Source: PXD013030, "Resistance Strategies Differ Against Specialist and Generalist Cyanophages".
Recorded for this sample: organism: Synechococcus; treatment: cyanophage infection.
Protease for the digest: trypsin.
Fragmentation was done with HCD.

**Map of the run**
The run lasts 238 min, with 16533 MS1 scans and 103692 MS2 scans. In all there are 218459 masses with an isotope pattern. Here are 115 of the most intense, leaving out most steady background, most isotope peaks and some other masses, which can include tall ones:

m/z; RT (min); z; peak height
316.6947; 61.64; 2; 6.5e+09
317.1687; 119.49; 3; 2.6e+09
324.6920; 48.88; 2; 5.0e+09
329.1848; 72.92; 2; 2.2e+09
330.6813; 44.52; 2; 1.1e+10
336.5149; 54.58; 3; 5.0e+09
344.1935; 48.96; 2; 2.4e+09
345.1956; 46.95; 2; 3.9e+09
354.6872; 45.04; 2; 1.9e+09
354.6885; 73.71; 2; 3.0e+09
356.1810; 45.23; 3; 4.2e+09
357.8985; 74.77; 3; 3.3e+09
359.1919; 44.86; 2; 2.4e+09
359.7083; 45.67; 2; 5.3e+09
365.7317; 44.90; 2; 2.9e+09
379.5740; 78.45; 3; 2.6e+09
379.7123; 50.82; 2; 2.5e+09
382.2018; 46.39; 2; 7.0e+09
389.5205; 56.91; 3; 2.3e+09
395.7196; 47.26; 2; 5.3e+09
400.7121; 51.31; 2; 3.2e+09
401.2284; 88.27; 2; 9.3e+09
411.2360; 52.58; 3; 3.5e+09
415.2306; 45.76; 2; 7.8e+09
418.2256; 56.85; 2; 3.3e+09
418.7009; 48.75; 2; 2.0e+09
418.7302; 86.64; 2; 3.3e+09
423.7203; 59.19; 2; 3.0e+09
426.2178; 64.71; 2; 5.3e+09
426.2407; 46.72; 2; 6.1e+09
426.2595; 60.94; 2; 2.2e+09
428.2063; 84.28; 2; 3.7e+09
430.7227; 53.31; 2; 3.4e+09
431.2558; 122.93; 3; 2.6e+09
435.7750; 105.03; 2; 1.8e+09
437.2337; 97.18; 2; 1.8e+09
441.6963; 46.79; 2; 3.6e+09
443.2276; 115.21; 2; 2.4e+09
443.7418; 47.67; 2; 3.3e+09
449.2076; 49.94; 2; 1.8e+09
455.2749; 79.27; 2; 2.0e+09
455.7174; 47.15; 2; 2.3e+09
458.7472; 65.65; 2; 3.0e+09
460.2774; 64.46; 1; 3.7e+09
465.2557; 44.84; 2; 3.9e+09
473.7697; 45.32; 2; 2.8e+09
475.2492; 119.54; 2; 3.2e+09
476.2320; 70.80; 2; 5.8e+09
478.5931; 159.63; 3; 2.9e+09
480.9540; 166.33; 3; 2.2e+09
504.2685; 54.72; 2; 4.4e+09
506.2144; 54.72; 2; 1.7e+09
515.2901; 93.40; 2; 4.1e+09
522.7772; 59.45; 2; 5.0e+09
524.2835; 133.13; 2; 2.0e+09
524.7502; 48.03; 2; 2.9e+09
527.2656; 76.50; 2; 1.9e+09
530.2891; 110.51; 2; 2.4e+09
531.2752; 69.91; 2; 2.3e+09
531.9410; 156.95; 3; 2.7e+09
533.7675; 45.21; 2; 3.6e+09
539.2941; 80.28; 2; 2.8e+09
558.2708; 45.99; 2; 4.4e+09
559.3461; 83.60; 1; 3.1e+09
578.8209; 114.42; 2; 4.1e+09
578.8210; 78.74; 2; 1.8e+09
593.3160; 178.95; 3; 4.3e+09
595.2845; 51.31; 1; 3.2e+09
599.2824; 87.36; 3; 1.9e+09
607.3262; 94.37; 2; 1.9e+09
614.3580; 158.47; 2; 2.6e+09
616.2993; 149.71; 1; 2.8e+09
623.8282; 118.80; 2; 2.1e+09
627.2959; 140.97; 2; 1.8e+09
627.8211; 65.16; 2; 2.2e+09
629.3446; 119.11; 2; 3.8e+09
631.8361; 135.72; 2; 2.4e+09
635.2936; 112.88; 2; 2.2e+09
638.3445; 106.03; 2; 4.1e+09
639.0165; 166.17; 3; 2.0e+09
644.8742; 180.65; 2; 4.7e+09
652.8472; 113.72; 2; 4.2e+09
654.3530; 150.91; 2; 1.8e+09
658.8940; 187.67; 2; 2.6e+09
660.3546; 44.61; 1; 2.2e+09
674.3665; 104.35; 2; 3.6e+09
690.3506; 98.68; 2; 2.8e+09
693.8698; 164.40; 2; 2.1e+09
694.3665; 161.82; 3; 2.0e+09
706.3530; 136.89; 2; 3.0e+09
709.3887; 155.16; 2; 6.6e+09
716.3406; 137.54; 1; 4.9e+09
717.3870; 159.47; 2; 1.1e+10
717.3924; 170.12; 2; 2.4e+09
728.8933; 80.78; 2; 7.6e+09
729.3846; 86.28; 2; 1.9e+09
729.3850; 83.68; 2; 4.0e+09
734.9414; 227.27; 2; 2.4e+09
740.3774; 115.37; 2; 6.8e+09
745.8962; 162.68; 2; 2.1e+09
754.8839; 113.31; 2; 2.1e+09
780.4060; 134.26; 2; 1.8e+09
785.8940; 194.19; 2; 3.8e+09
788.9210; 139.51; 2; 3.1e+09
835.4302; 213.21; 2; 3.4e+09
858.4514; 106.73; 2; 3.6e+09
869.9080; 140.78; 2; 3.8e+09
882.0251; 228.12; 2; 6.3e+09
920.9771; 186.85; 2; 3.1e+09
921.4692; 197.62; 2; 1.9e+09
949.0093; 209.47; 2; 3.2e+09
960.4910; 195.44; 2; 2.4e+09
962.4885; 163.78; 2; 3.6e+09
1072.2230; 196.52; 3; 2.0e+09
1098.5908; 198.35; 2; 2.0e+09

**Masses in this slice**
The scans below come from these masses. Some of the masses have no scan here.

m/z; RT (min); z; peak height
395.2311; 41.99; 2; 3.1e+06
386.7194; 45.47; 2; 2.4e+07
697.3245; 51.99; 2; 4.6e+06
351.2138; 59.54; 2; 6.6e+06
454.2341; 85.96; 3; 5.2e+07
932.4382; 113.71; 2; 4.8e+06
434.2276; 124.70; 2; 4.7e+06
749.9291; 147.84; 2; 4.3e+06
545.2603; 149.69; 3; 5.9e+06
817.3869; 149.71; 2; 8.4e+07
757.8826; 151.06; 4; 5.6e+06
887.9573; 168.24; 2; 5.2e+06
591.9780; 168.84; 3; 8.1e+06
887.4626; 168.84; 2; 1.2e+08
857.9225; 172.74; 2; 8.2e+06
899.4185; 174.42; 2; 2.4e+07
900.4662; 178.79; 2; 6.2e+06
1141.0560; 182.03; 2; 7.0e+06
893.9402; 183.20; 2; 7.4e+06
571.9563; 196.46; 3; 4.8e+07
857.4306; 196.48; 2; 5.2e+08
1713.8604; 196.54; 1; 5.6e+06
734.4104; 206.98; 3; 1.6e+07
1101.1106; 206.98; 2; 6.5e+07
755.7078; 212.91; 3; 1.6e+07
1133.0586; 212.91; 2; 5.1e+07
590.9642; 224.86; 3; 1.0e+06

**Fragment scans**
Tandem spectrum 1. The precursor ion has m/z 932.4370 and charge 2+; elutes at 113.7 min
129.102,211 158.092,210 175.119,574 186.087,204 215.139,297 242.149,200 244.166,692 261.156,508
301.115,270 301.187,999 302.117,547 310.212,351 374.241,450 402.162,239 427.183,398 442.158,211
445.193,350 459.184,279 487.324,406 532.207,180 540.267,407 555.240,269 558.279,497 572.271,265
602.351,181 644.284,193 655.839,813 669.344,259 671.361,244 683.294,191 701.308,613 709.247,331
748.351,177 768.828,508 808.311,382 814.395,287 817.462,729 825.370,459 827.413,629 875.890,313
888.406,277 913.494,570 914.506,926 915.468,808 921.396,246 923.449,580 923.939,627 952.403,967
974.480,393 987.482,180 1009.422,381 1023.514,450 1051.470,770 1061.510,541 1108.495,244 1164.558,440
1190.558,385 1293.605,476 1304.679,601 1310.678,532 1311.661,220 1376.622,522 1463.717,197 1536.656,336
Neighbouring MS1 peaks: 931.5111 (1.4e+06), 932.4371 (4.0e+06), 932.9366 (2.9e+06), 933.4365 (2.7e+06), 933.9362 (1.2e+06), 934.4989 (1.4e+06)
Fragment ions: 175.119 = y1; 669.344 = y6; 827.413 = y8; 974.480 = y9; 1061.510 = y10; 1190.558 = y11; 1376.622 = y13; 1536.656 = y14; 768.828 = y14(2+); 825.370 = y15(2+); 875.890 = y16(2+); 215.139 = b2; 158.092 = y1-NH3; 310.212 = b3-H2O
Candidate: ITLC(cam)GEESFGTGSNHVR
P(correct): 99%

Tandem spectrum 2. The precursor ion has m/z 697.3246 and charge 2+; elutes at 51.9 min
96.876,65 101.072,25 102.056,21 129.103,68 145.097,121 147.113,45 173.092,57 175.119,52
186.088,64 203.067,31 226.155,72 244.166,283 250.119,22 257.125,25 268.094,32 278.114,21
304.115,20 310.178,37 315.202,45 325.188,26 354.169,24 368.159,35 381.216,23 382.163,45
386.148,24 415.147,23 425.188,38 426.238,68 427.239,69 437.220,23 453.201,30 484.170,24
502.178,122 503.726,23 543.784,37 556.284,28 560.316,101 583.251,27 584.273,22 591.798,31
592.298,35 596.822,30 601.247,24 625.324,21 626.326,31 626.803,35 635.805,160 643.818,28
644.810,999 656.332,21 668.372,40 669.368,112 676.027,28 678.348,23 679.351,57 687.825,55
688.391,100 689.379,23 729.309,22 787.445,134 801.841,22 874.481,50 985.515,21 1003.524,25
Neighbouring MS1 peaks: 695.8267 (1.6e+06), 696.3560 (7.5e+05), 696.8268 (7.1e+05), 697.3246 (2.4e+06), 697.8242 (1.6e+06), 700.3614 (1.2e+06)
Fragment ions: nothing assigned
Candidate: no reliable match

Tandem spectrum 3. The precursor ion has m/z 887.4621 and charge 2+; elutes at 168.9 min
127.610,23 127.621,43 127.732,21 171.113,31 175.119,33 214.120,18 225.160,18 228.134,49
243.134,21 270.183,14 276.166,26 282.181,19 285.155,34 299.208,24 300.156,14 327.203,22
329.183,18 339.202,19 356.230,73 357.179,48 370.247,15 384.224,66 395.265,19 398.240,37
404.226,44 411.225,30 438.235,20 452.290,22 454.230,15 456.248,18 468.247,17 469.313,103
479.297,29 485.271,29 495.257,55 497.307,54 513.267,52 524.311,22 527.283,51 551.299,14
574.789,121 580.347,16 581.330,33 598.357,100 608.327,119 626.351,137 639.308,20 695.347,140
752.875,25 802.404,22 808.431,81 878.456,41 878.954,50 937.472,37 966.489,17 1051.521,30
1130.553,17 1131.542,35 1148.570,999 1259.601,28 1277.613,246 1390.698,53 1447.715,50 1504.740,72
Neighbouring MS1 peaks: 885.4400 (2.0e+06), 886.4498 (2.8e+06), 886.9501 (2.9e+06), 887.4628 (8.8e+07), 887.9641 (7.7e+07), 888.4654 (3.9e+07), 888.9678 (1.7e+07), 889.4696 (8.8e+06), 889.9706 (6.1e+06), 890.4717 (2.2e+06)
Fragment ions: 175.119 = y1; 276.166 = y2; 404.226 = y3; 551.299 = y4; 695.347 = y6; 808.431 = y7; 937.472 = y8; 1051.521 = y9; 1148.570 = y10; 574.789 = y10(2+); 1277.613 = y11; 639.308 = y11(2+); 1390.698 = y12; 1447.715 = y13; 1504.740 = y14; 752.875 = y14(2+); 802.404 = y15(2+); 171.113 = b2; 270.183 = b3; 327.203 = b4; 384.224 = b5; 497.307 = b6; 626.351 = b7; 966.489 = b10; 1130.553 = y10-H2O; 1131.542 = y10-NH3; 1259.601 = y11-H2O; 479.297 = b6-H2O; 299.208 = a4; 356.230 = a5; 469.313 = a6; 598.357 = a7; 878.456 = precursor-H2O(2+); 878.954 = precursor-NH3(2+); 214.120 = internal-GVG; 228.134 = internal-GGL; 243.134 = internal-LE; 300.156 = internal-GLE; 357.179 = internal-NEL; 454.230 = internal-LEPN
Candidate: LGVGGLEPNELSGFQTR
P(correct): 99%

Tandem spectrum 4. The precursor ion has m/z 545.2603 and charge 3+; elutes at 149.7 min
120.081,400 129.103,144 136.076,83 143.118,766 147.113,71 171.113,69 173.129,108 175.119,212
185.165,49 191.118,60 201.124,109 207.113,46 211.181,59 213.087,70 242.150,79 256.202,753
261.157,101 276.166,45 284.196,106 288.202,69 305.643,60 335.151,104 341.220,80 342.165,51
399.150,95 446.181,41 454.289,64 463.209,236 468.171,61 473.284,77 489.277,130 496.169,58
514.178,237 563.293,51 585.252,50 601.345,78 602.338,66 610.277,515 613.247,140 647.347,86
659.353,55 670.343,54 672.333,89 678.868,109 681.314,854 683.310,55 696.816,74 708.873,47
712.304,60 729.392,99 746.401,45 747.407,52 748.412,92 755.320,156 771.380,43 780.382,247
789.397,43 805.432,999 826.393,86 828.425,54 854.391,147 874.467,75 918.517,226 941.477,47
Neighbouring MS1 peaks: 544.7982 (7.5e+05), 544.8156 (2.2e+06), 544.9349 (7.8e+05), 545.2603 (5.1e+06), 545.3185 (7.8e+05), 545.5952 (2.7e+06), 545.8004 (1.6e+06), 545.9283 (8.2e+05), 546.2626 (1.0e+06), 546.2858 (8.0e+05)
Fragment ions: 175.119 = y1; 335.151 = y2; 463.209 = y3; 610.277 = y4; 305.643 = y4(2+); 681.314 = y5; 780.382 = y6; 696.816 = y12(2+); 242.150 = b3; 755.320 = b8; 854.391 = b9; 446.181 = y3-NH3; 826.393 = a9; 399.150 = internal-PDGE; 514.178 = internal-PDGED; 613.247 = internal-PDGEDV; 120.081 = F immonium
Candidate: AGLPDGEDVVAFQC(cam)R
P(correct): 99%

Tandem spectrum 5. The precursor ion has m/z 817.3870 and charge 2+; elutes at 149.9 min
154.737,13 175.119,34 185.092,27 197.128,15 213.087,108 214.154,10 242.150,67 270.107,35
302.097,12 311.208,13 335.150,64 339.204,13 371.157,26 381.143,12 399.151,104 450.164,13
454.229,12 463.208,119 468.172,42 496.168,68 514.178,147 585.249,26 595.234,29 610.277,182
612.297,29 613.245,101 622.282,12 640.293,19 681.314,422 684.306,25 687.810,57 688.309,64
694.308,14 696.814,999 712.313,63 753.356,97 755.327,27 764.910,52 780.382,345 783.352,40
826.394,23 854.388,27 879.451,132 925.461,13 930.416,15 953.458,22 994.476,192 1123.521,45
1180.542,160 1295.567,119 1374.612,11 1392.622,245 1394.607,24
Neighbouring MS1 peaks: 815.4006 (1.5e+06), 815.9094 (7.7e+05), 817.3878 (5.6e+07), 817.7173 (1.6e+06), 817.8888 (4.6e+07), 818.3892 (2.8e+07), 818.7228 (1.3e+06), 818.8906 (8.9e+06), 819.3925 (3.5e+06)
Same neutral mass as scan 4, at another charge and at about the same time. Shared peaks include that scan's b9, y1, y2, y3, y4, y5, y6 and y12(2+).
Fragment ions: 175.119 = y1; 335.150 = y2; 463.208 = y3; 610.277 = y4; 681.314 = y5; 780.382 = y6; 879.451 = y7; 994.476 = y8; 1123.521 = y9; 1180.542 = y10; 1295.567 = y11; 1392.622 = y12; 696.814 = y12(2+); 753.356 = y13(2+); 242.150 = b3; 339.204 = b4; 454.229 = b5; 640.293 = b7; 755.327 = b8; 854.388 = b9; 953.458 = b10; 1374.612 = y12-H2O; 687.810 = y12-H2O(2+); 622.282 = b7-H2O; 214.154 = a3; 311.208 = a4; 612.297 = a7; 826.394 = a9; 925.461 = a10; 185.092 = internal-PD-CO; 213.087 = internal-PD; 270.107 = internal-PDG; 302.097 = internal-DGE; 399.151 = internal-PDGE; 514.178 = internal-PDGED; 613.245 = internal-PDGEDV; 688.309 = y12-H2O(2+)+i
Candidate: AGLPDGEDVVAFQC(cam)R
P(correct): 99%

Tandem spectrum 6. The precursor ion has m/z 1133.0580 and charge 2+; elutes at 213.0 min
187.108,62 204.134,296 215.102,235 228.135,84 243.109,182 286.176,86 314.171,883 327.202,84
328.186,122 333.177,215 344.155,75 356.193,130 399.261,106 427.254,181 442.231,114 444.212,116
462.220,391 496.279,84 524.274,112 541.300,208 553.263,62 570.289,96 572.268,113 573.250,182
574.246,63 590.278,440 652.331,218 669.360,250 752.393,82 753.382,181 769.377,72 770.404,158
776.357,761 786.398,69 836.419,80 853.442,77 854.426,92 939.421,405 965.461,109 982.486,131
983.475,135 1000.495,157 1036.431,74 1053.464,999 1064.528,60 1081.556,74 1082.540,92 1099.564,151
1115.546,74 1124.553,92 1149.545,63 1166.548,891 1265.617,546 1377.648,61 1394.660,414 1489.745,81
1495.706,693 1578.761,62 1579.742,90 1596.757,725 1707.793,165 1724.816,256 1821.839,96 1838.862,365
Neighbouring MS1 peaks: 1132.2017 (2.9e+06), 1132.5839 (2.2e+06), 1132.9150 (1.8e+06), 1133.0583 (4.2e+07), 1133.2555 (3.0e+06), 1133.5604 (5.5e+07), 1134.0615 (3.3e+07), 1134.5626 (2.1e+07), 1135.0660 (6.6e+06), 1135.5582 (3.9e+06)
Fragment ions: 204.134 = y2; 333.177 = y3; 462.220 = y4; 590.278 = y5; 776.357 = y6; 939.421 = y7; 1053.464 = y8; 1166.548 = y9; 1265.617 = y10; 1394.660 = y11; 1495.706 = y12; 1596.757 = y13; 1724.816 = y14; 1838.862 = y15; 215.102 = b2; 314.171 = b3; 427.254 = b4; 541.300 = b5; 669.360 = b6; 770.404 = b7; 1000.495 = b9; 1099.564 = b10; 1489.745 = b13; 444.212 = y4-H2O; 572.268 = y5-H2O; 573.250 = y5-NH3; 1036.431 = y8-NH3; 1707.793 = y14-NH3; 1821.839 = y15-NH3; 524.274 = b5-NH3; 652.331 = b6-NH3; 752.393 = b7-H2O; 753.382 = b7-NH3; 853.442 = b8-H2O; 854.426 = b8-NH3; 982.486 = b9-H2O; 983.475 = b9-NH3; 1081.556 = b10-H2O; 1082.540 = b10-NH3; 187.108 = a2; 286.176 = a3; 399.261 = a4; 1124.553 = precursor-NH3(2+); 228.135 = internal-LN; 243.109 = internal-NQ; 327.202 = internal-VLN; 328.186 = internal-DVL; 344.155 = internal-NQT; 356.193 = internal-LNQ; 442.231 = internal-DVLN
Candidate: VDVLNQTTEVINYWQEEGK
P(correct): 99%

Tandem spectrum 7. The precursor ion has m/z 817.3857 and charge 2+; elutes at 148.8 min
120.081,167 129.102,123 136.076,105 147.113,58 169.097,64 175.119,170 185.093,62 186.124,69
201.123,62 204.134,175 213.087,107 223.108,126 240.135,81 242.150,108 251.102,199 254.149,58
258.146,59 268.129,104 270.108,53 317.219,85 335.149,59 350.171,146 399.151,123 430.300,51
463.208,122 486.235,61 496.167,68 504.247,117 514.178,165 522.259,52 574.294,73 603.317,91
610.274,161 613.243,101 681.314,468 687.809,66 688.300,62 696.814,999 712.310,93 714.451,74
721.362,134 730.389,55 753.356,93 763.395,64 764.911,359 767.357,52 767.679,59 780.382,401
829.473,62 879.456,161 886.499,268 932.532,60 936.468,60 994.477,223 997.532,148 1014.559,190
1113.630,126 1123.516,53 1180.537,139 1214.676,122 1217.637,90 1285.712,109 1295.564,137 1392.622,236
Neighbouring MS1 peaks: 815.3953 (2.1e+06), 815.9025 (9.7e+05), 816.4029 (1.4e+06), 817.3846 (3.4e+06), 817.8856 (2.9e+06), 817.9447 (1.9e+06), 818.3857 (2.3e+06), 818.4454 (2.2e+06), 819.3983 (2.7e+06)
The same neutral mass as scan 4, in a different charge state. The peaks in common include scan 4's b3, y1, y2, y3, y4, y5, y6 and y12(2+).
Fragment ions: 175.119 = y1; 335.149 = y2; 463.208 = y3; 610.274 = y4; 681.314 = y5; 780.382 = y6; 879.456 = y7; 994.477 = y8; 1123.516 = y9; 1180.537 = y10; 1295.564 = y11; 1392.622 = y12; 696.814 = y12(2+); 753.356 = y13(2+); 242.150 = b3; 687.809 = y12-H2O(2+); 688.300 = y12-NH3(2+); 185.093 = internal-PD-CO; 213.087 = internal-PD; 270.108 = internal-PDG; 399.151 = internal-PDGE; 514.178 = internal-PDGED; 613.243 = internal-PDGEDV; 120.081 = F immonium
Candidate: AGLPDGEDVVAFQC(cam)R
P(correct): 99%

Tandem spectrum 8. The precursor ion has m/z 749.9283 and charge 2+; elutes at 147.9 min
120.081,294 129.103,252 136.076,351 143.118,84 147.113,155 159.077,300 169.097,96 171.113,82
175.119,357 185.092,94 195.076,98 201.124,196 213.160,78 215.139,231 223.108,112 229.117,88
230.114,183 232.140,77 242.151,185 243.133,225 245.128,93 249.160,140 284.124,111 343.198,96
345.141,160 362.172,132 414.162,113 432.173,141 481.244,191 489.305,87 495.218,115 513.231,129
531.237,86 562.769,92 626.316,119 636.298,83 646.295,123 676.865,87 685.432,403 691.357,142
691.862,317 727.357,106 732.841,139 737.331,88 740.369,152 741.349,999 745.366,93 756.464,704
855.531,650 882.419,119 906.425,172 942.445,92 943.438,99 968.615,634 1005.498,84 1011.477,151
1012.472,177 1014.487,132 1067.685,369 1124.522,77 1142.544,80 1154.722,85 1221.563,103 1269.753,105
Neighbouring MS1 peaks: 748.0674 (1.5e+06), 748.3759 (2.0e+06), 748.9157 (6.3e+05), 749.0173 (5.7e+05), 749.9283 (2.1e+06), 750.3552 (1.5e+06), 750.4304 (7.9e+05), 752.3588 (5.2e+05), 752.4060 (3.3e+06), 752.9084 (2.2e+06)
Fragment ions: 147.113 = y1; 489.305 = y5; 685.432 = y7; 756.464 = y8; 855.531 = y9; 968.615 = y10; 1067.685 = y11; 1154.722 = y12; 1269.753 = y13; 159.077 = b2; 230.114 = b3; 345.141 = b4; 432.173 = b5; 531.237 = b6; 129.103 = y1-H2O; 201.124 = y2-NH3; 414.162 = b5-H2O; 513.231 = b6-H2O; 626.316 = b7-H2O; 242.151 = internal-LGA; 343.198 = internal-TLGA
Candidate: TGAN(deam)SVLVAPVTLGAK
P(correct): 99%

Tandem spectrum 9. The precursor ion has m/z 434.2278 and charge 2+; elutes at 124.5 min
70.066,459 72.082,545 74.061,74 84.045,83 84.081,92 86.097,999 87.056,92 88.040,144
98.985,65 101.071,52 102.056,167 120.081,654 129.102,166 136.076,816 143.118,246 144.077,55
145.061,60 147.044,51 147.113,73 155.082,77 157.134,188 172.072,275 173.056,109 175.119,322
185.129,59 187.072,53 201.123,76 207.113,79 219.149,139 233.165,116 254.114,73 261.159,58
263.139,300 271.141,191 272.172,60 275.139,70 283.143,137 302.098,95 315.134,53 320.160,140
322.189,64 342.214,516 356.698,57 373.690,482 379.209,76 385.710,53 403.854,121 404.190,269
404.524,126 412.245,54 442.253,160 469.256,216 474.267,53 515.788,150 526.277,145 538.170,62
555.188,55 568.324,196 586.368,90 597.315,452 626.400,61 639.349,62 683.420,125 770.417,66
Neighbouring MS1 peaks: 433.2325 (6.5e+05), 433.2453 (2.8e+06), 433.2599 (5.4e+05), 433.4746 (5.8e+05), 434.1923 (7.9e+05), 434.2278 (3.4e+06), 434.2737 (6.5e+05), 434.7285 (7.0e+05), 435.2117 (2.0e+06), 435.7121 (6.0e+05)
Fragment ions: 175.119 = y1; 379.209 = y3; 526.277 = y4; 597.315 = y5; 172.072 = b2; 271.141 = b3; 254.114 = b3-NH3; 87.056 = a1; 144.077 = a2; 72.082 = V immonium; 120.081 = F immonium
Candidate: NGVAFFGR
P(correct): 99%

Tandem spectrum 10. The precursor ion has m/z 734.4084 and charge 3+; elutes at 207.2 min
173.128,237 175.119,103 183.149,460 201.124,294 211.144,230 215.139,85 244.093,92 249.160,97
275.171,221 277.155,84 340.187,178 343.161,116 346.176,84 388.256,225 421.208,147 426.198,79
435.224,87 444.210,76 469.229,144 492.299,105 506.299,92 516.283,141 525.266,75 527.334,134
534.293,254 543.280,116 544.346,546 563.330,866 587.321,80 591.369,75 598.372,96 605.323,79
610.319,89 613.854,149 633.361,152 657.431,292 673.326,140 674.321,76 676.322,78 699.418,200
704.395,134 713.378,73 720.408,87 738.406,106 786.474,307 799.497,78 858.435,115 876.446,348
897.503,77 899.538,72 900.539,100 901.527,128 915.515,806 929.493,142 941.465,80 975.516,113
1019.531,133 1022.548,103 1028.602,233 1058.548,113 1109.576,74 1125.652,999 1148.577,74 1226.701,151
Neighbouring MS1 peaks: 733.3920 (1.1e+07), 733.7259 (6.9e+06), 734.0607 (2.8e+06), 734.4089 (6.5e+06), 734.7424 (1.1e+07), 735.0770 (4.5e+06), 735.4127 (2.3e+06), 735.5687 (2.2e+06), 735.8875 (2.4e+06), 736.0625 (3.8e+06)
Fragment ions: 275.171 = y3; 388.256 = y4; 544.346 = y6; 657.431 = y7; 786.474 = y8; 915.515 = y9; 1028.602 = y10; 1125.652 = y11; 563.330 = y11(2+); 1226.701 = y12; 613.854 = y12(2+); 201.124 = b2; 421.208 = b4; 534.293 = b5; 633.361 = b6; 704.395 = b7; 876.446 = b9; 975.516 = b10; 897.503 = y9-H2O; 346.176 = b3-H2O; 516.283 = b5-H2O; 858.435 = b9-H2O; 1058.548 = b11-H2O; 173.128 = a2; 506.299 = a5; 183.149 = internal-PI-CO; 211.144 = internal-PI; 244.093 = internal-AGD; 340.187 = internal-PIE; 343.161 = internal-VAGD; 435.224 = internal-TYGI; 469.229 = internal-PIEE
Candidate: VTYGIVAGDVTPIEEIGVIGAK
P(correct): 99%

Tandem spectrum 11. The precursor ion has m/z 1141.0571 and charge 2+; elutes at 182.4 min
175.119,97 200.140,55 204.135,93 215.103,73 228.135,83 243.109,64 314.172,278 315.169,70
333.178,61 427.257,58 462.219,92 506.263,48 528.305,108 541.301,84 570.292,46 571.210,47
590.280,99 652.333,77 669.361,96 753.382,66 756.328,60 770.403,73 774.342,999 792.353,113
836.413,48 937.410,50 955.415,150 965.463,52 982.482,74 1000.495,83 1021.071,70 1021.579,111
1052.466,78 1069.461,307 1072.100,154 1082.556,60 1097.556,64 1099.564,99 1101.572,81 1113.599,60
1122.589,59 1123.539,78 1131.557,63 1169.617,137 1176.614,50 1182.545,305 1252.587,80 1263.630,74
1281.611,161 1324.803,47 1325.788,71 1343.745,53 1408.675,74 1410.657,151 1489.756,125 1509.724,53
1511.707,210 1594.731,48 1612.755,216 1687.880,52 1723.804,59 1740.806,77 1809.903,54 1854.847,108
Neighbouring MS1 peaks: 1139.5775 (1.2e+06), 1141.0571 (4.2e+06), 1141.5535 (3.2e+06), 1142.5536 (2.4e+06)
Compared with scan 6, the neutral mass is about 16.00 Da heavier. Recurring here: that scan's b7, b9, b10, b13, y2, y3, y4 and y5. Moved by the same mass: that scan's y6 to 792.353, y7 to 955.415, y8 to 1069.461, y9 to 1182.545, y10 to 1281.611.
Fragment ions: 204.135 = y2; 333.178 = y3; 462.219 = y4; 590.280 = y5; 792.353 = y6; 955.415 = y7; 1069.461 = y8; 1182.545 = y9; 1281.611 = y10; 1410.657 = y11; 1511.707 = y12; 1612.755 = y13; 1740.806 = y14; 1854.847 = y15; 215.103 = b2; 314.172 = b3; 427.257 = b4; 541.301 = b5; 669.361 = b6; 770.403 = b7; 1000.495 = b9; 1099.564 = b10; 1489.756 = b13; 315.169 = y3-H2O; 774.342 = y6-H2O; 937.410 = y7-H2O; 1594.731 = y13-H2O; 652.333 = b6-NH3; 753.382 = b7-NH3; 982.482 = b9-H2O; 200.140 = internal-LN-CO; 228.135 = internal-LN; 243.109 = internal-NQ
Candidate: VDVLNQTTEVINYW(ox)QEEGK
P(correct): 90%

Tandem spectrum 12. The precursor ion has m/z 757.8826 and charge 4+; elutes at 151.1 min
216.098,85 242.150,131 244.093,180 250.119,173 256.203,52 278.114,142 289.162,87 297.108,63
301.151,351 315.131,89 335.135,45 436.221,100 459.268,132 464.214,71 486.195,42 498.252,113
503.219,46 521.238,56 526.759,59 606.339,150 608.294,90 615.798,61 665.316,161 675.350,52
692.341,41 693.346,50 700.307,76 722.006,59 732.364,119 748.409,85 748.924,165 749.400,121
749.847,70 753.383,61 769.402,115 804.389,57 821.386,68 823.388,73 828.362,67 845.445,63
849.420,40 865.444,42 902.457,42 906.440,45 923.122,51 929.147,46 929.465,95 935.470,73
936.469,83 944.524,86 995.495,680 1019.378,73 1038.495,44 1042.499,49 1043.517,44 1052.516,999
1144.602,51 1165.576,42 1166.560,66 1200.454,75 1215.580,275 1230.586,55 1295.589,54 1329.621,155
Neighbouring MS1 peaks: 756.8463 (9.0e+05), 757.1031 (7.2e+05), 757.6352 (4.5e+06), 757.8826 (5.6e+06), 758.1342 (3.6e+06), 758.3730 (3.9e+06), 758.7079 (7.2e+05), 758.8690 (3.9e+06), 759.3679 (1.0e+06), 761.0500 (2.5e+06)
Fragment ions: 700.307 = y5; 828.362 = y6; 1042.499 = y8; 242.150 = b2; 749.400 = b6; 902.457 = b22(3+); 732.364 = b6-NH3
Candidate: LQQLEHELQTLKQEHETLQSQYM(ox)R at M+2
P(correct): 80%

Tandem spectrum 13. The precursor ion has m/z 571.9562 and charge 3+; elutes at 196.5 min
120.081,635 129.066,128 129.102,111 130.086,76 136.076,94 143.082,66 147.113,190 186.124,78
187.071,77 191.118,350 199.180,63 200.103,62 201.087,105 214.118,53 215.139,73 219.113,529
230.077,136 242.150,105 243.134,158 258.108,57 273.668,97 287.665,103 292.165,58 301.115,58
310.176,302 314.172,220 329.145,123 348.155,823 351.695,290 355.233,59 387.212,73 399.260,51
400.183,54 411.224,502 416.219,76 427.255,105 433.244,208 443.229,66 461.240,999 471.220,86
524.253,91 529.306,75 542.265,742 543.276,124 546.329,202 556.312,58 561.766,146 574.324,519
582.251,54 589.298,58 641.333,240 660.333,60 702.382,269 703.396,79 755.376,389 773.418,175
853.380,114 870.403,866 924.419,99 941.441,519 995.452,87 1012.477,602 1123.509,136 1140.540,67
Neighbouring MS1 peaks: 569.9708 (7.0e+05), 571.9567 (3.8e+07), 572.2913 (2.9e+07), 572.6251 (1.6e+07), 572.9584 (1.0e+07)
Fragment ions: 147.113 = y1; 310.176 = y2; 411.224 = y3; 542.265 = y4; 641.333 = y5; 755.376 = y6; 870.403 = y7; 941.441 = y8; 471.220 = y8(2+); 1012.477 = y9; 1140.540 = y10; 219.113 = b2; 348.155 = b3; 461.240 = b4; 574.324 = b5; 702.382 = b6; 773.418 = b7; 129.102 = y1-H2O; 130.086 = y1-NH3; 292.165 = y2-H2O; 524.253 = y4-H2O; 853.380 = y7-NH3; 924.419 = y8-NH3; 995.452 = y9-NH3; 1123.509 = y10-NH3; 561.766 = y10-H2O(2+); 443.229 = b4-H2O; 556.312 = b5-H2O; 191.118 = a2; 433.244 = a4; 546.329 = a5; 143.082 = internal-AA; 186.124 = internal-NV-CO; 187.071 = internal-AD; 200.103 = internal-QA; 201.087 = internal-AE; 214.118 = internal-NV; 215.139 = internal-EL-CO; 230.077 = internal-DN; 242.150 = internal-IQ; 243.134 = internal-EL; 258.108 = internal-AAD; 301.115 = internal-ADN; 314.172 = internal-AEL; 329.145 = internal-DNV; 355.233 = internal-LIQ; 400.183 = internal-ADNV; 427.255 = internal-AELI; 120.081 = F immonium; 136.076 = Y immonium
Candidate: FAELIQAADNVMTYK
P(correct): 99%

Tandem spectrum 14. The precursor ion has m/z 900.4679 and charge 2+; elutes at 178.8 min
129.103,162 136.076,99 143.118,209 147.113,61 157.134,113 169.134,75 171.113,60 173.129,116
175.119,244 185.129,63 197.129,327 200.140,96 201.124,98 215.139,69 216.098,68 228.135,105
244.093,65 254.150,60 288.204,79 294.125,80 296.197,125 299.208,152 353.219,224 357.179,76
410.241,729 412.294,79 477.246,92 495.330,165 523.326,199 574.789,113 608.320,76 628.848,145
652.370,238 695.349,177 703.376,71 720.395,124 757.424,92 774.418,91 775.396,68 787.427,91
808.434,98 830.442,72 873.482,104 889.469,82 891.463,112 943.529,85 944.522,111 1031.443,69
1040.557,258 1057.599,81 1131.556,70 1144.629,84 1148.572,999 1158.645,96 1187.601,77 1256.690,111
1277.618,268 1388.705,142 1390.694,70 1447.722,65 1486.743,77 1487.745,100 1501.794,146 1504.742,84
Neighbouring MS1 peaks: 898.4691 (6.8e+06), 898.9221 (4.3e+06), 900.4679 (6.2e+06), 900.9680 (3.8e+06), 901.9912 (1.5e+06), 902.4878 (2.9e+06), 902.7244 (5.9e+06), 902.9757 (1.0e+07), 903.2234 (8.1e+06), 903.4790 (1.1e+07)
Compared with scan 3, this peptide measures about 26.01 Da heavier. Recurring here: that scan's y6, y7, y10, y10(2+), y11, y12, y13 and y14. Shifted by that mass: scan 3's b2 to 197.129, b3 to 296.197, b4 to 353.219, b5 to 410.241, b6 to 523.326.
Fragment ions: 175.119 = y1; 608.320 = y5; 695.349 = y6; 808.434 = y7; 1148.572 = y10; 574.789 = y10(2+); 1277.618 = y11; 1390.694 = y12; 1447.722 = y13; 1504.742 = y14; 197.129 = b2; 296.197 = b3; 353.219 = b4; 410.241 = b5; 523.326 = b6; 652.370 = b7; 1486.743 = y14-H2O; 169.134 = a2; 495.330 = a6; 891.463 = precursor-H2O(2+); 143.118 = internal-GL-CO; 171.113 = internal-GL; 173.129 = internal-LS-CO; 201.124 = internal-LS; 216.098 = internal-NE-CO; 228.135 = internal-GGL; 244.093 = internal-NE; 357.179 = internal-NEL; 1487.745 = y14-H2O+i
Candidate: (+26)-LGVGGLEPNELSGFQTR
P(correct): 90%

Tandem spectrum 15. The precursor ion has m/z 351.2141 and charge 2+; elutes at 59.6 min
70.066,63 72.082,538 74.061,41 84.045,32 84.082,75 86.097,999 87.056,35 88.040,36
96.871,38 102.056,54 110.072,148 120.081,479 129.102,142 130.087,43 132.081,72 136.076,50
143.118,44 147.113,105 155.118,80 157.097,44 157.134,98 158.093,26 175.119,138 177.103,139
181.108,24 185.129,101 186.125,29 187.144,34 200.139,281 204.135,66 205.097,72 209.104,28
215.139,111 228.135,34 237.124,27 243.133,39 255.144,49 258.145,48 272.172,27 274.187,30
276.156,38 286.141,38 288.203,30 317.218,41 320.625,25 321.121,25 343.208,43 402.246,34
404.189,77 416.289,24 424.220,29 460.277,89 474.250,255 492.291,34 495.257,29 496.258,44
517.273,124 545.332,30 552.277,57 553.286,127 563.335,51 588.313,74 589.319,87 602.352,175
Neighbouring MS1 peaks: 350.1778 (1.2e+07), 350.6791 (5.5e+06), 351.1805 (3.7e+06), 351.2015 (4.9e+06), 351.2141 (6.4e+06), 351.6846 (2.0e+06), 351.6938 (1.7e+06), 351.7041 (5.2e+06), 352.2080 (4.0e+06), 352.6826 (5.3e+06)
Fragment ions: 147.113 = y1; 204.135 = y2; 317.218 = y3; 416.289 = y4; 545.332 = y5; 602.352 = y6; 157.097 = b2; 286.141 = b3; 130.087 = y1-NH3; 186.125 = y2-H2O; 129.102 = a2; 258.145 = a3; 72.082 = V immonium; 84.045 = E-H2O immonium; 84.082 = K-NH3 immonium; 86.097 = L/I immonium; 102.056 = E immonium
Candidate: VGEVLGK
P(correct): 90%

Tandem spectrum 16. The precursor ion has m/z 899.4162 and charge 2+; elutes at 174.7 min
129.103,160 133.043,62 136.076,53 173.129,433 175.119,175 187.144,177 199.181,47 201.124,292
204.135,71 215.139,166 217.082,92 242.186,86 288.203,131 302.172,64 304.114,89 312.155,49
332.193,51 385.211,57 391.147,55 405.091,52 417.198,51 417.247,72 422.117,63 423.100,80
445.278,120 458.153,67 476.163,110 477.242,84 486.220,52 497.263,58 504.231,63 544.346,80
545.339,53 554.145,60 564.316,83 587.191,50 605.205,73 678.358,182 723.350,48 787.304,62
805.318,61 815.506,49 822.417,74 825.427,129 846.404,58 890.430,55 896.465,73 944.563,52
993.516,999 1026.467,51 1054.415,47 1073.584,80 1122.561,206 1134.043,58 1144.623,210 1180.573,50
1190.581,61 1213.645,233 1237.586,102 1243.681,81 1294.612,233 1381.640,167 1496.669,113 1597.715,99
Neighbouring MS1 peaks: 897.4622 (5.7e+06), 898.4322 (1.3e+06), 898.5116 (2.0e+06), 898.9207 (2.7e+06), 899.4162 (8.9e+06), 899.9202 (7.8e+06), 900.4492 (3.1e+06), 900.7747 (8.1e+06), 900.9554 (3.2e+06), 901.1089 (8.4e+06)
Fragment ions: 175.119 = y1; 288.203 = y2; 417.247 = y3; 564.316 = y4; 678.358 = y5; 825.427 = y6; 896.465 = y7; 993.516 = y8; 497.263 = y8(2+); 1122.561 = y9; 1237.586 = y10; 1294.612 = y11; 1381.640 = y12; 1496.669 = y13; 1597.715 = y14; 201.124 = b2; 302.172 = b3; 417.198 = b4; 504.231 = b5; 805.318 = b8; 486.220 = b5-H2O; 787.304 = b8-H2O; 173.129 = a2; 187.144 = internal-IT-CO; 215.139 = internal-IT; 217.082 = internal-TD; 304.114 = internal-TDS
Candidate: SITDSGDEPAFNFEIR
P(correct): 99%

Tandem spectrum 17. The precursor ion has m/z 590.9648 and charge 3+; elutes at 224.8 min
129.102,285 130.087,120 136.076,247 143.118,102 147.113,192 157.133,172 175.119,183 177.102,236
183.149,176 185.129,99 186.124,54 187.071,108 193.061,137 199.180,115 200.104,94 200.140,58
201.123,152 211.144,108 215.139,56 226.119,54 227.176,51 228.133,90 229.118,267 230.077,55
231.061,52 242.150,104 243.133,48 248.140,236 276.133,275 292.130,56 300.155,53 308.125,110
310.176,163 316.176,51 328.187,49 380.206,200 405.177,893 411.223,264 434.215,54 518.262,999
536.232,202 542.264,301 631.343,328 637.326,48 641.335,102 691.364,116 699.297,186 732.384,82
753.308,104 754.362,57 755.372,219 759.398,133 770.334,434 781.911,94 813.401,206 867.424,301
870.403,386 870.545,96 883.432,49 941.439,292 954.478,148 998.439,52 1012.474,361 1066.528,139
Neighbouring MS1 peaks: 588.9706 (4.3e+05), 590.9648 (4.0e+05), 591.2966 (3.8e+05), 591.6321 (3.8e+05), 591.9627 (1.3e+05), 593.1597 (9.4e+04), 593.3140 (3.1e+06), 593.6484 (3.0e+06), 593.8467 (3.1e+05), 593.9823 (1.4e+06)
Compared with scan 13, this peptide measures about 57.03 Da heavier. Shared peaks include that scan's y2, y3, y4, y5, y6, y7, y8 and y9. Shifted by that mass: scan 13's b2 to 276.133, b3 to 405.177, b4 to 518.262, b5 to 631.343, b6 to 759.398.
Fragment ions: 147.113 = y1; 310.176 = y2; 411.223 = y3; 542.264 = y4; 641.335 = y5; 755.372 = y6; 870.403 = y7; 941.439 = y8; 1012.474 = y9; 276.133 = b2; 405.177 = b3; 518.262 = b4; 631.343 = b5; 759.398 = b6; 129.102 = y1-H2O; 130.087 = y1-NH3; 177.102 = a1; 248.140 = a2; 187.071 = internal-AD; 199.180 = internal-LI-CO; 200.104 = internal-QA; 215.139 = internal-EL-CO; 227.176 = internal-LI; 230.077 = internal-DN; 242.150 = internal-IQ; 243.133 = internal-EL; 136.076 = Y immonium
Candidate: (cam)-FAELIQAADNVMTYK
P(correct): 70%

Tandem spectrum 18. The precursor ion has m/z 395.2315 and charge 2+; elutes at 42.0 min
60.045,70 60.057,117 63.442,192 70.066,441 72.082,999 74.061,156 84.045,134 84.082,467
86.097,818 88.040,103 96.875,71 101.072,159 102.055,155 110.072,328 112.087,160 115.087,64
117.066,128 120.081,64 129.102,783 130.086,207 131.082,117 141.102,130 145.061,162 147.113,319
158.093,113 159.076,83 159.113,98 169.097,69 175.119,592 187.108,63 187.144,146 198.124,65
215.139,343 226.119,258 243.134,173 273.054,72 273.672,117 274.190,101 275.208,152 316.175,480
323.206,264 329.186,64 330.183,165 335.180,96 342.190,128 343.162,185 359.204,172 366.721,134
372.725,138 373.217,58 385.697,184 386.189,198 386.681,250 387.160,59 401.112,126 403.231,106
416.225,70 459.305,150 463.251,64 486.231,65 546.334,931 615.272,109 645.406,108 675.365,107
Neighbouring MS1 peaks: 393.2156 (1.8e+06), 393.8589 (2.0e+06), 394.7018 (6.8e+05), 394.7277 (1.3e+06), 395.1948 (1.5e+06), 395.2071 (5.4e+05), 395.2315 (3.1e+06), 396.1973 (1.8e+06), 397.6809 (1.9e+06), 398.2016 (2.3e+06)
Fragment ions: 175.119 = y1; 274.190 = y2; 459.305 = y3; 546.334 = y4; 273.672 = y4(2+); 645.406 = y5; 323.206 = y5(2+); 366.721 = y6(2+); 145.061 = b2; 158.093 = y1-NH3; 226.119 = b3-H2O; 117.066 = a2; 60.045 = S immonium; 72.082 = V immonium; 112.087 = R-NH3 immonium
Candidate: GSVSK(cam)VR
P(correct): 90%

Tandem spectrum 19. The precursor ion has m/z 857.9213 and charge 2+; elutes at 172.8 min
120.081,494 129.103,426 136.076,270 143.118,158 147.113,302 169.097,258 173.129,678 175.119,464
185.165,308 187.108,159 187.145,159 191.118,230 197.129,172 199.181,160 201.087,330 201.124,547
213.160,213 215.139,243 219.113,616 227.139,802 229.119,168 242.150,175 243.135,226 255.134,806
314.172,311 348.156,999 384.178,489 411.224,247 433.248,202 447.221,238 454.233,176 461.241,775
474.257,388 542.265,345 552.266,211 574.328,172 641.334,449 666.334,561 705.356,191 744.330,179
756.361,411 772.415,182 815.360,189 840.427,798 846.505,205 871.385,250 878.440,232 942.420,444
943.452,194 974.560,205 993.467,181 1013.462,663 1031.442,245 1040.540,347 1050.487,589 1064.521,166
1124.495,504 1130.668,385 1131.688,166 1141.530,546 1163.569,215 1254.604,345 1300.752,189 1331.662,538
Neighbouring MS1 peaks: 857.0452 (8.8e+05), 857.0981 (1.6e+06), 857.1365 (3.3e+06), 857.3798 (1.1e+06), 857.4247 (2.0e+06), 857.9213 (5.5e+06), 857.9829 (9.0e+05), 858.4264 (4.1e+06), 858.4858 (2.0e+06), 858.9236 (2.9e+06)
Compared with scan 13, the neutral mass is about 0.98 Da heavier. Recurring here: that scan's b2, b3, b4, b5, y1, y3, y4 and y5. Shifted by that mass: that scan's y6 to 756.361, y7 to 871.385, y8 to 942.420, y9 to 1013.462, y10 to 1141.530.
Fragment ions: 147.113 = y1; 411.224 = y3; 542.265 = y4; 641.334 = y5; 756.361 = y6; 871.385 = y7; 942.420 = y8; 1013.462 = y9; 1141.530 = y10; 1254.604 = y11; 219.113 = b2; 348.156 = b3; 461.241 = b4; 574.328 = b5; 129.103 = y1-H2O; 1124.495 = y10-NH3; 191.118 = a2; 433.248 = a4; 314.172 = internal-AEL; 120.081 = F immonium; 136.076 = Y immonium
Candidate: FAELIQAADN(deam)VMTYK
P(correct): 99%

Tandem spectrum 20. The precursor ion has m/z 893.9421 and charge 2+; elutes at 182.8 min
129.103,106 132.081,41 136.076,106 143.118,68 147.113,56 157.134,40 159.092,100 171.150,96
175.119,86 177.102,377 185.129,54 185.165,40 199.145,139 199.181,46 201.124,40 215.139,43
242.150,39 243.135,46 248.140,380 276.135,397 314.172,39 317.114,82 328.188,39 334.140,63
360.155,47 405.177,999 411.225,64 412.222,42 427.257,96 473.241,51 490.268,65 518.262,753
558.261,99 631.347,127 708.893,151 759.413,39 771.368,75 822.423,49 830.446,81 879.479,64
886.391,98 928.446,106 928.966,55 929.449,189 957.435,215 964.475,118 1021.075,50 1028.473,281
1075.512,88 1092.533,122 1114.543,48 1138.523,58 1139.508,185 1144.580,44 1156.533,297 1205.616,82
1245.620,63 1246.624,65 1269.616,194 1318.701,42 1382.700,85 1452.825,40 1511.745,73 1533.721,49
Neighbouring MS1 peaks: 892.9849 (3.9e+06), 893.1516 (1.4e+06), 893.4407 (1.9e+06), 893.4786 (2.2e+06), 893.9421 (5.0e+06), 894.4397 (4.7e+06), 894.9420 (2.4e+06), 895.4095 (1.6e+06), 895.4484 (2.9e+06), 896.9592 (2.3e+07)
Fragment ions: 147.113 = y1; 411.225 = y3; 558.261 = y4; 771.368 = y6; 886.391 = y7; 957.435 = y8; 1028.473 = y9; 1156.533 = y10; 1269.616 = y11; 1382.700 = y12; 1511.745 = y13; 276.135 = b2; 405.177 = b3; 518.262 = b4; 631.347 = b5; 830.446 = b7; 129.103 = y1-H2O; 964.475 = y9-CH4SO; 1092.533 = y10-CH4SO; 1138.523 = y10-H2O; 1139.508 = y10-NH3; 1205.616 = y11-CH4SO; 1318.701 = y12-CH4SO; 177.102 = a1; 248.140 = a2; 490.268 = a4; 215.139 = internal-EL-CO; 242.150 = internal-IQ; 243.135 = internal-EL; 314.172 = internal-AEL; 427.257 = internal-AELI; 136.076 = Y immonium
Candidate: (cam)-FAELIQAADNVM(ox)TYK
P(correct): 75%

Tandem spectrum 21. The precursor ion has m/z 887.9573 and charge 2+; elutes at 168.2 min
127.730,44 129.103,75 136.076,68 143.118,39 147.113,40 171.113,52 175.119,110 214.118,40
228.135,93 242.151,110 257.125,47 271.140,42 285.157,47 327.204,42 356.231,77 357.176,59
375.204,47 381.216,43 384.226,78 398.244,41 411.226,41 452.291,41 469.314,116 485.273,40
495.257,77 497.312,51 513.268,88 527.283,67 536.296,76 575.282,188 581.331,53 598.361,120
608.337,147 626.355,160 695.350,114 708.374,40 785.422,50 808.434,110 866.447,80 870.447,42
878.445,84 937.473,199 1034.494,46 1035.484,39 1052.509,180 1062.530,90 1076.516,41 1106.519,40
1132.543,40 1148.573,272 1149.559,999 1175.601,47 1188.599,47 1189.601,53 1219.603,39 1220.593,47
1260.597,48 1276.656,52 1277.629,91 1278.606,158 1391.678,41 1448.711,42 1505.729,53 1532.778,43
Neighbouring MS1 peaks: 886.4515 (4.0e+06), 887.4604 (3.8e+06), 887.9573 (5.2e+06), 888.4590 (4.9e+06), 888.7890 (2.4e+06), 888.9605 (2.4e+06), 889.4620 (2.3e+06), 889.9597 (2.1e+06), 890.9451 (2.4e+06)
Compared with scan 3, the neutral mass is about 0.99 Da heavier. The peaks in common include scan 3's b4, b5, b6, b7, y1, y6, y7 and y8. Moved by the same mass, divided by the ion's charge: scan 3's y9 to 1052.509, y10 to 1149.559, y10(2+) to 575.282, y11 to 1278.606, y12 to 1391.678.
Fragment ions: 175.119 = y1; 695.350 = y6; 808.434 = y7; 937.473 = y8; 1052.509 = y9; 1149.559 = y10; 575.282 = y10(2+); 1278.606 = y11; 1391.678 = y12; 1448.711 = y13; 1505.729 = y14; 171.113 = b2; 327.204 = b4; 384.226 = b5; 497.312 = b6; 626.355 = b7; 1034.494 = y9-H2O; 1035.484 = y9-NH3; 1132.543 = y10-NH3; 1260.597 = y11-H2O; 608.337 = b7-H2O; 143.118 = a2; 356.231 = a5; 469.314 = a6; 598.361 = a7; 214.118 = internal-GVG; 228.135 = internal-GGL; 271.140 = internal-GVGG; 357.176 = internal-GGLE
Candidate: LGVGGLEPN(deam)ELSGFQTR
P(correct): 99%

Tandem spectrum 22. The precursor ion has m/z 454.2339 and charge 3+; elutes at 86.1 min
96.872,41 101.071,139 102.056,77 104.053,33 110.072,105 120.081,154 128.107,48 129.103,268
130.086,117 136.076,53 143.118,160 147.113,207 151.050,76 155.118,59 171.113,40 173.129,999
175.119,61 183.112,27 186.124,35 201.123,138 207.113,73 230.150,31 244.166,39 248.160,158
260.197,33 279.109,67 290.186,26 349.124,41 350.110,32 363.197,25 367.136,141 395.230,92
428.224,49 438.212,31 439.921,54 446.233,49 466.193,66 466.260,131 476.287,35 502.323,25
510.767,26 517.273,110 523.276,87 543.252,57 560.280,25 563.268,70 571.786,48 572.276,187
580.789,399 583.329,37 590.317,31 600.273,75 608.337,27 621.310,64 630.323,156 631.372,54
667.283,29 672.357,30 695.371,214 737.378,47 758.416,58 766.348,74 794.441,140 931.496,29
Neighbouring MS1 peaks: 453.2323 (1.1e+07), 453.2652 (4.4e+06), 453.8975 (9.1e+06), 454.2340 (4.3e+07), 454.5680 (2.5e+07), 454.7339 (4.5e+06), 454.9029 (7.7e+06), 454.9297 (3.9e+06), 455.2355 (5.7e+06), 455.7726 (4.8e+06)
Fragment ions: 147.113 = y1; 248.160 = y2; 395.230 = y3; 608.337 = y5; 695.371 = y6; 794.441 = y7; 931.496 = y8; 523.276 = y9(2+); 580.789 = y10(2+); 630.323 = y11(2+); 201.123 = b2; 129.103 = y1-H2O; 130.086 = y1-NH3; 230.150 = y2-H2O; 476.287 = y4-H2O; 571.786 = y10-H2O(2+); 572.276 = y10-NH3(2+); 183.112 = b2-H2O; 173.129 = a2; 367.136 = internal-DNH; 438.212 = internal-NHVS; 110.072 = H immonium; 120.081 = F immonium
Candidate: TVDNHVSNVFTK
P(correct): 99%

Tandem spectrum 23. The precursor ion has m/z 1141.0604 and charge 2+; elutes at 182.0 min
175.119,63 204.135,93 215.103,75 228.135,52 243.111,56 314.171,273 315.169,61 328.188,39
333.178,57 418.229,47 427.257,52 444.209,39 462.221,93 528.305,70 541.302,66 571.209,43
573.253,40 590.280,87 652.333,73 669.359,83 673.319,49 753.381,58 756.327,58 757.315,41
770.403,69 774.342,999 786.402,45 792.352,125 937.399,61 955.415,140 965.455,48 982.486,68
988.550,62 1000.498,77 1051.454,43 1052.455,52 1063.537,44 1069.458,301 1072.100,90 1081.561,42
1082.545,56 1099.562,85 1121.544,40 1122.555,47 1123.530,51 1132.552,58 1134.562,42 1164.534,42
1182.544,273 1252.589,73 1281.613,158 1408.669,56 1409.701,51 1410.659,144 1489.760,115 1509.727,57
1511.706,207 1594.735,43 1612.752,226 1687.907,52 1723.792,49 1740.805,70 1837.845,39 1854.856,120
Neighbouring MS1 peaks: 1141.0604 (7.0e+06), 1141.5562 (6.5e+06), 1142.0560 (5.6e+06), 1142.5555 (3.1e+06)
The same precursor as scan 11 and at about the same time. The peaks in common include scan 11's y8, y9, y10, y11, y12, y13, y14 and y15.
Fragment ions: 204.135 = y2; 333.178 = y3; 462.221 = y4; 590.280 = y5; 792.352 = y6; 955.415 = y7; 1069.458 = y8; 1182.544 = y9; 1281.613 = y10; 1410.659 = y11; 1511.706 = y12; 1612.752 = y13; 1740.805 = y14; 1854.856 = y15; 215.103 = b2; 314.171 = b3; 427.257 = b4; 541.302 = b5; 669.359 = b6; 770.403 = b7; 1000.498 = b9; 1099.562 = b10; 1489.760 = b13; 315.169 = y3-H2O; 444.209 = y4-H2O; 573.253 = y5-NH3; 774.342 = y6-H2O; 937.399 = y7-H2O; 1051.454 = y8-H2O; 1164.534 = y9-H2O; 1594.735 = y13-H2O; 1723.792 = y14-NH3; 652.333 = b6-NH3; 753.381 = b7-NH3; 982.486 = b9-H2O; 1081.561 = b10-H2O; 1082.545 = b10-NH3; 1132.552 = precursor-NH3(2+); 228.135 = internal-LN; 243.111 = internal-NQ; 328.188 = internal-DVL; 1052.455 = y8-H2O+i
Candidate: VDVLNQTTEVINYW(ox)QEEGK
P(correct): 90%

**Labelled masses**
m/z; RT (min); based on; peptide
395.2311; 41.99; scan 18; GSVSK(cam)VR
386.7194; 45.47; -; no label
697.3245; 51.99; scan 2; no label
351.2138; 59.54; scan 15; VGEVLGK
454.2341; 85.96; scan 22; TVDNHVSNVFTK
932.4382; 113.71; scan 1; ITLC(cam)GEESFGTGSNHVR
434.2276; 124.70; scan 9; NGVAFFGR
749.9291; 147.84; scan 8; TGAN(deam)SVLVAPVTLGAK
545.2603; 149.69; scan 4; AGLPDGEDVVAFQC(cam)R
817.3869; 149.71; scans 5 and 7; AGLPDGEDVVAFQC(cam)R
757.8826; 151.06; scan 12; LQQLEHELQTLKQEHETLQSQYM(ox)R at M+2 (uncertain)
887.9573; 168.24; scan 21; LGVGGLEPN(deam)ELSGFQTR
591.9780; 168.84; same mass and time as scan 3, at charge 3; LGVGGLEPNELSGFQTR
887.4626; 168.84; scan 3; LGVGGLEPNELSGFQTR
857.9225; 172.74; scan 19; FAELIQAADN(deam)VMTYK
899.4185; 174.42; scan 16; SITDSGDEPAFNFEIR
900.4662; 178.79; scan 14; (+26)-LGVGGLEPNELSGFQTR
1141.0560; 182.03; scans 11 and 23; VDVLNQTTEVINYW(ox)QEEGK
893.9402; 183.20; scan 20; (cam)-FAELIQAADNVM(ox)TYK (uncertain)
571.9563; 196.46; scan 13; FAELIQAADNVMTYK
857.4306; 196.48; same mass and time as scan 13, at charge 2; FAELIQAADNVMTYK
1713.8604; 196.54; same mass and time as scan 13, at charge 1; FAELIQAADNVMTYK
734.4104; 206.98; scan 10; VTYGIVAGDVTPIEEIGVIGAK
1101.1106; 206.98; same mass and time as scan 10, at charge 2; VTYGIVAGDVTPIEEIGVIGAK
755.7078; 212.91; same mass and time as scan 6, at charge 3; VDVLNQTTEVINYWQEEGK
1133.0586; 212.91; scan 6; VDVLNQTTEVINYWQEEGK
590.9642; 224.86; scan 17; (cam)-FAELIQAADNVMTYK (uncertain)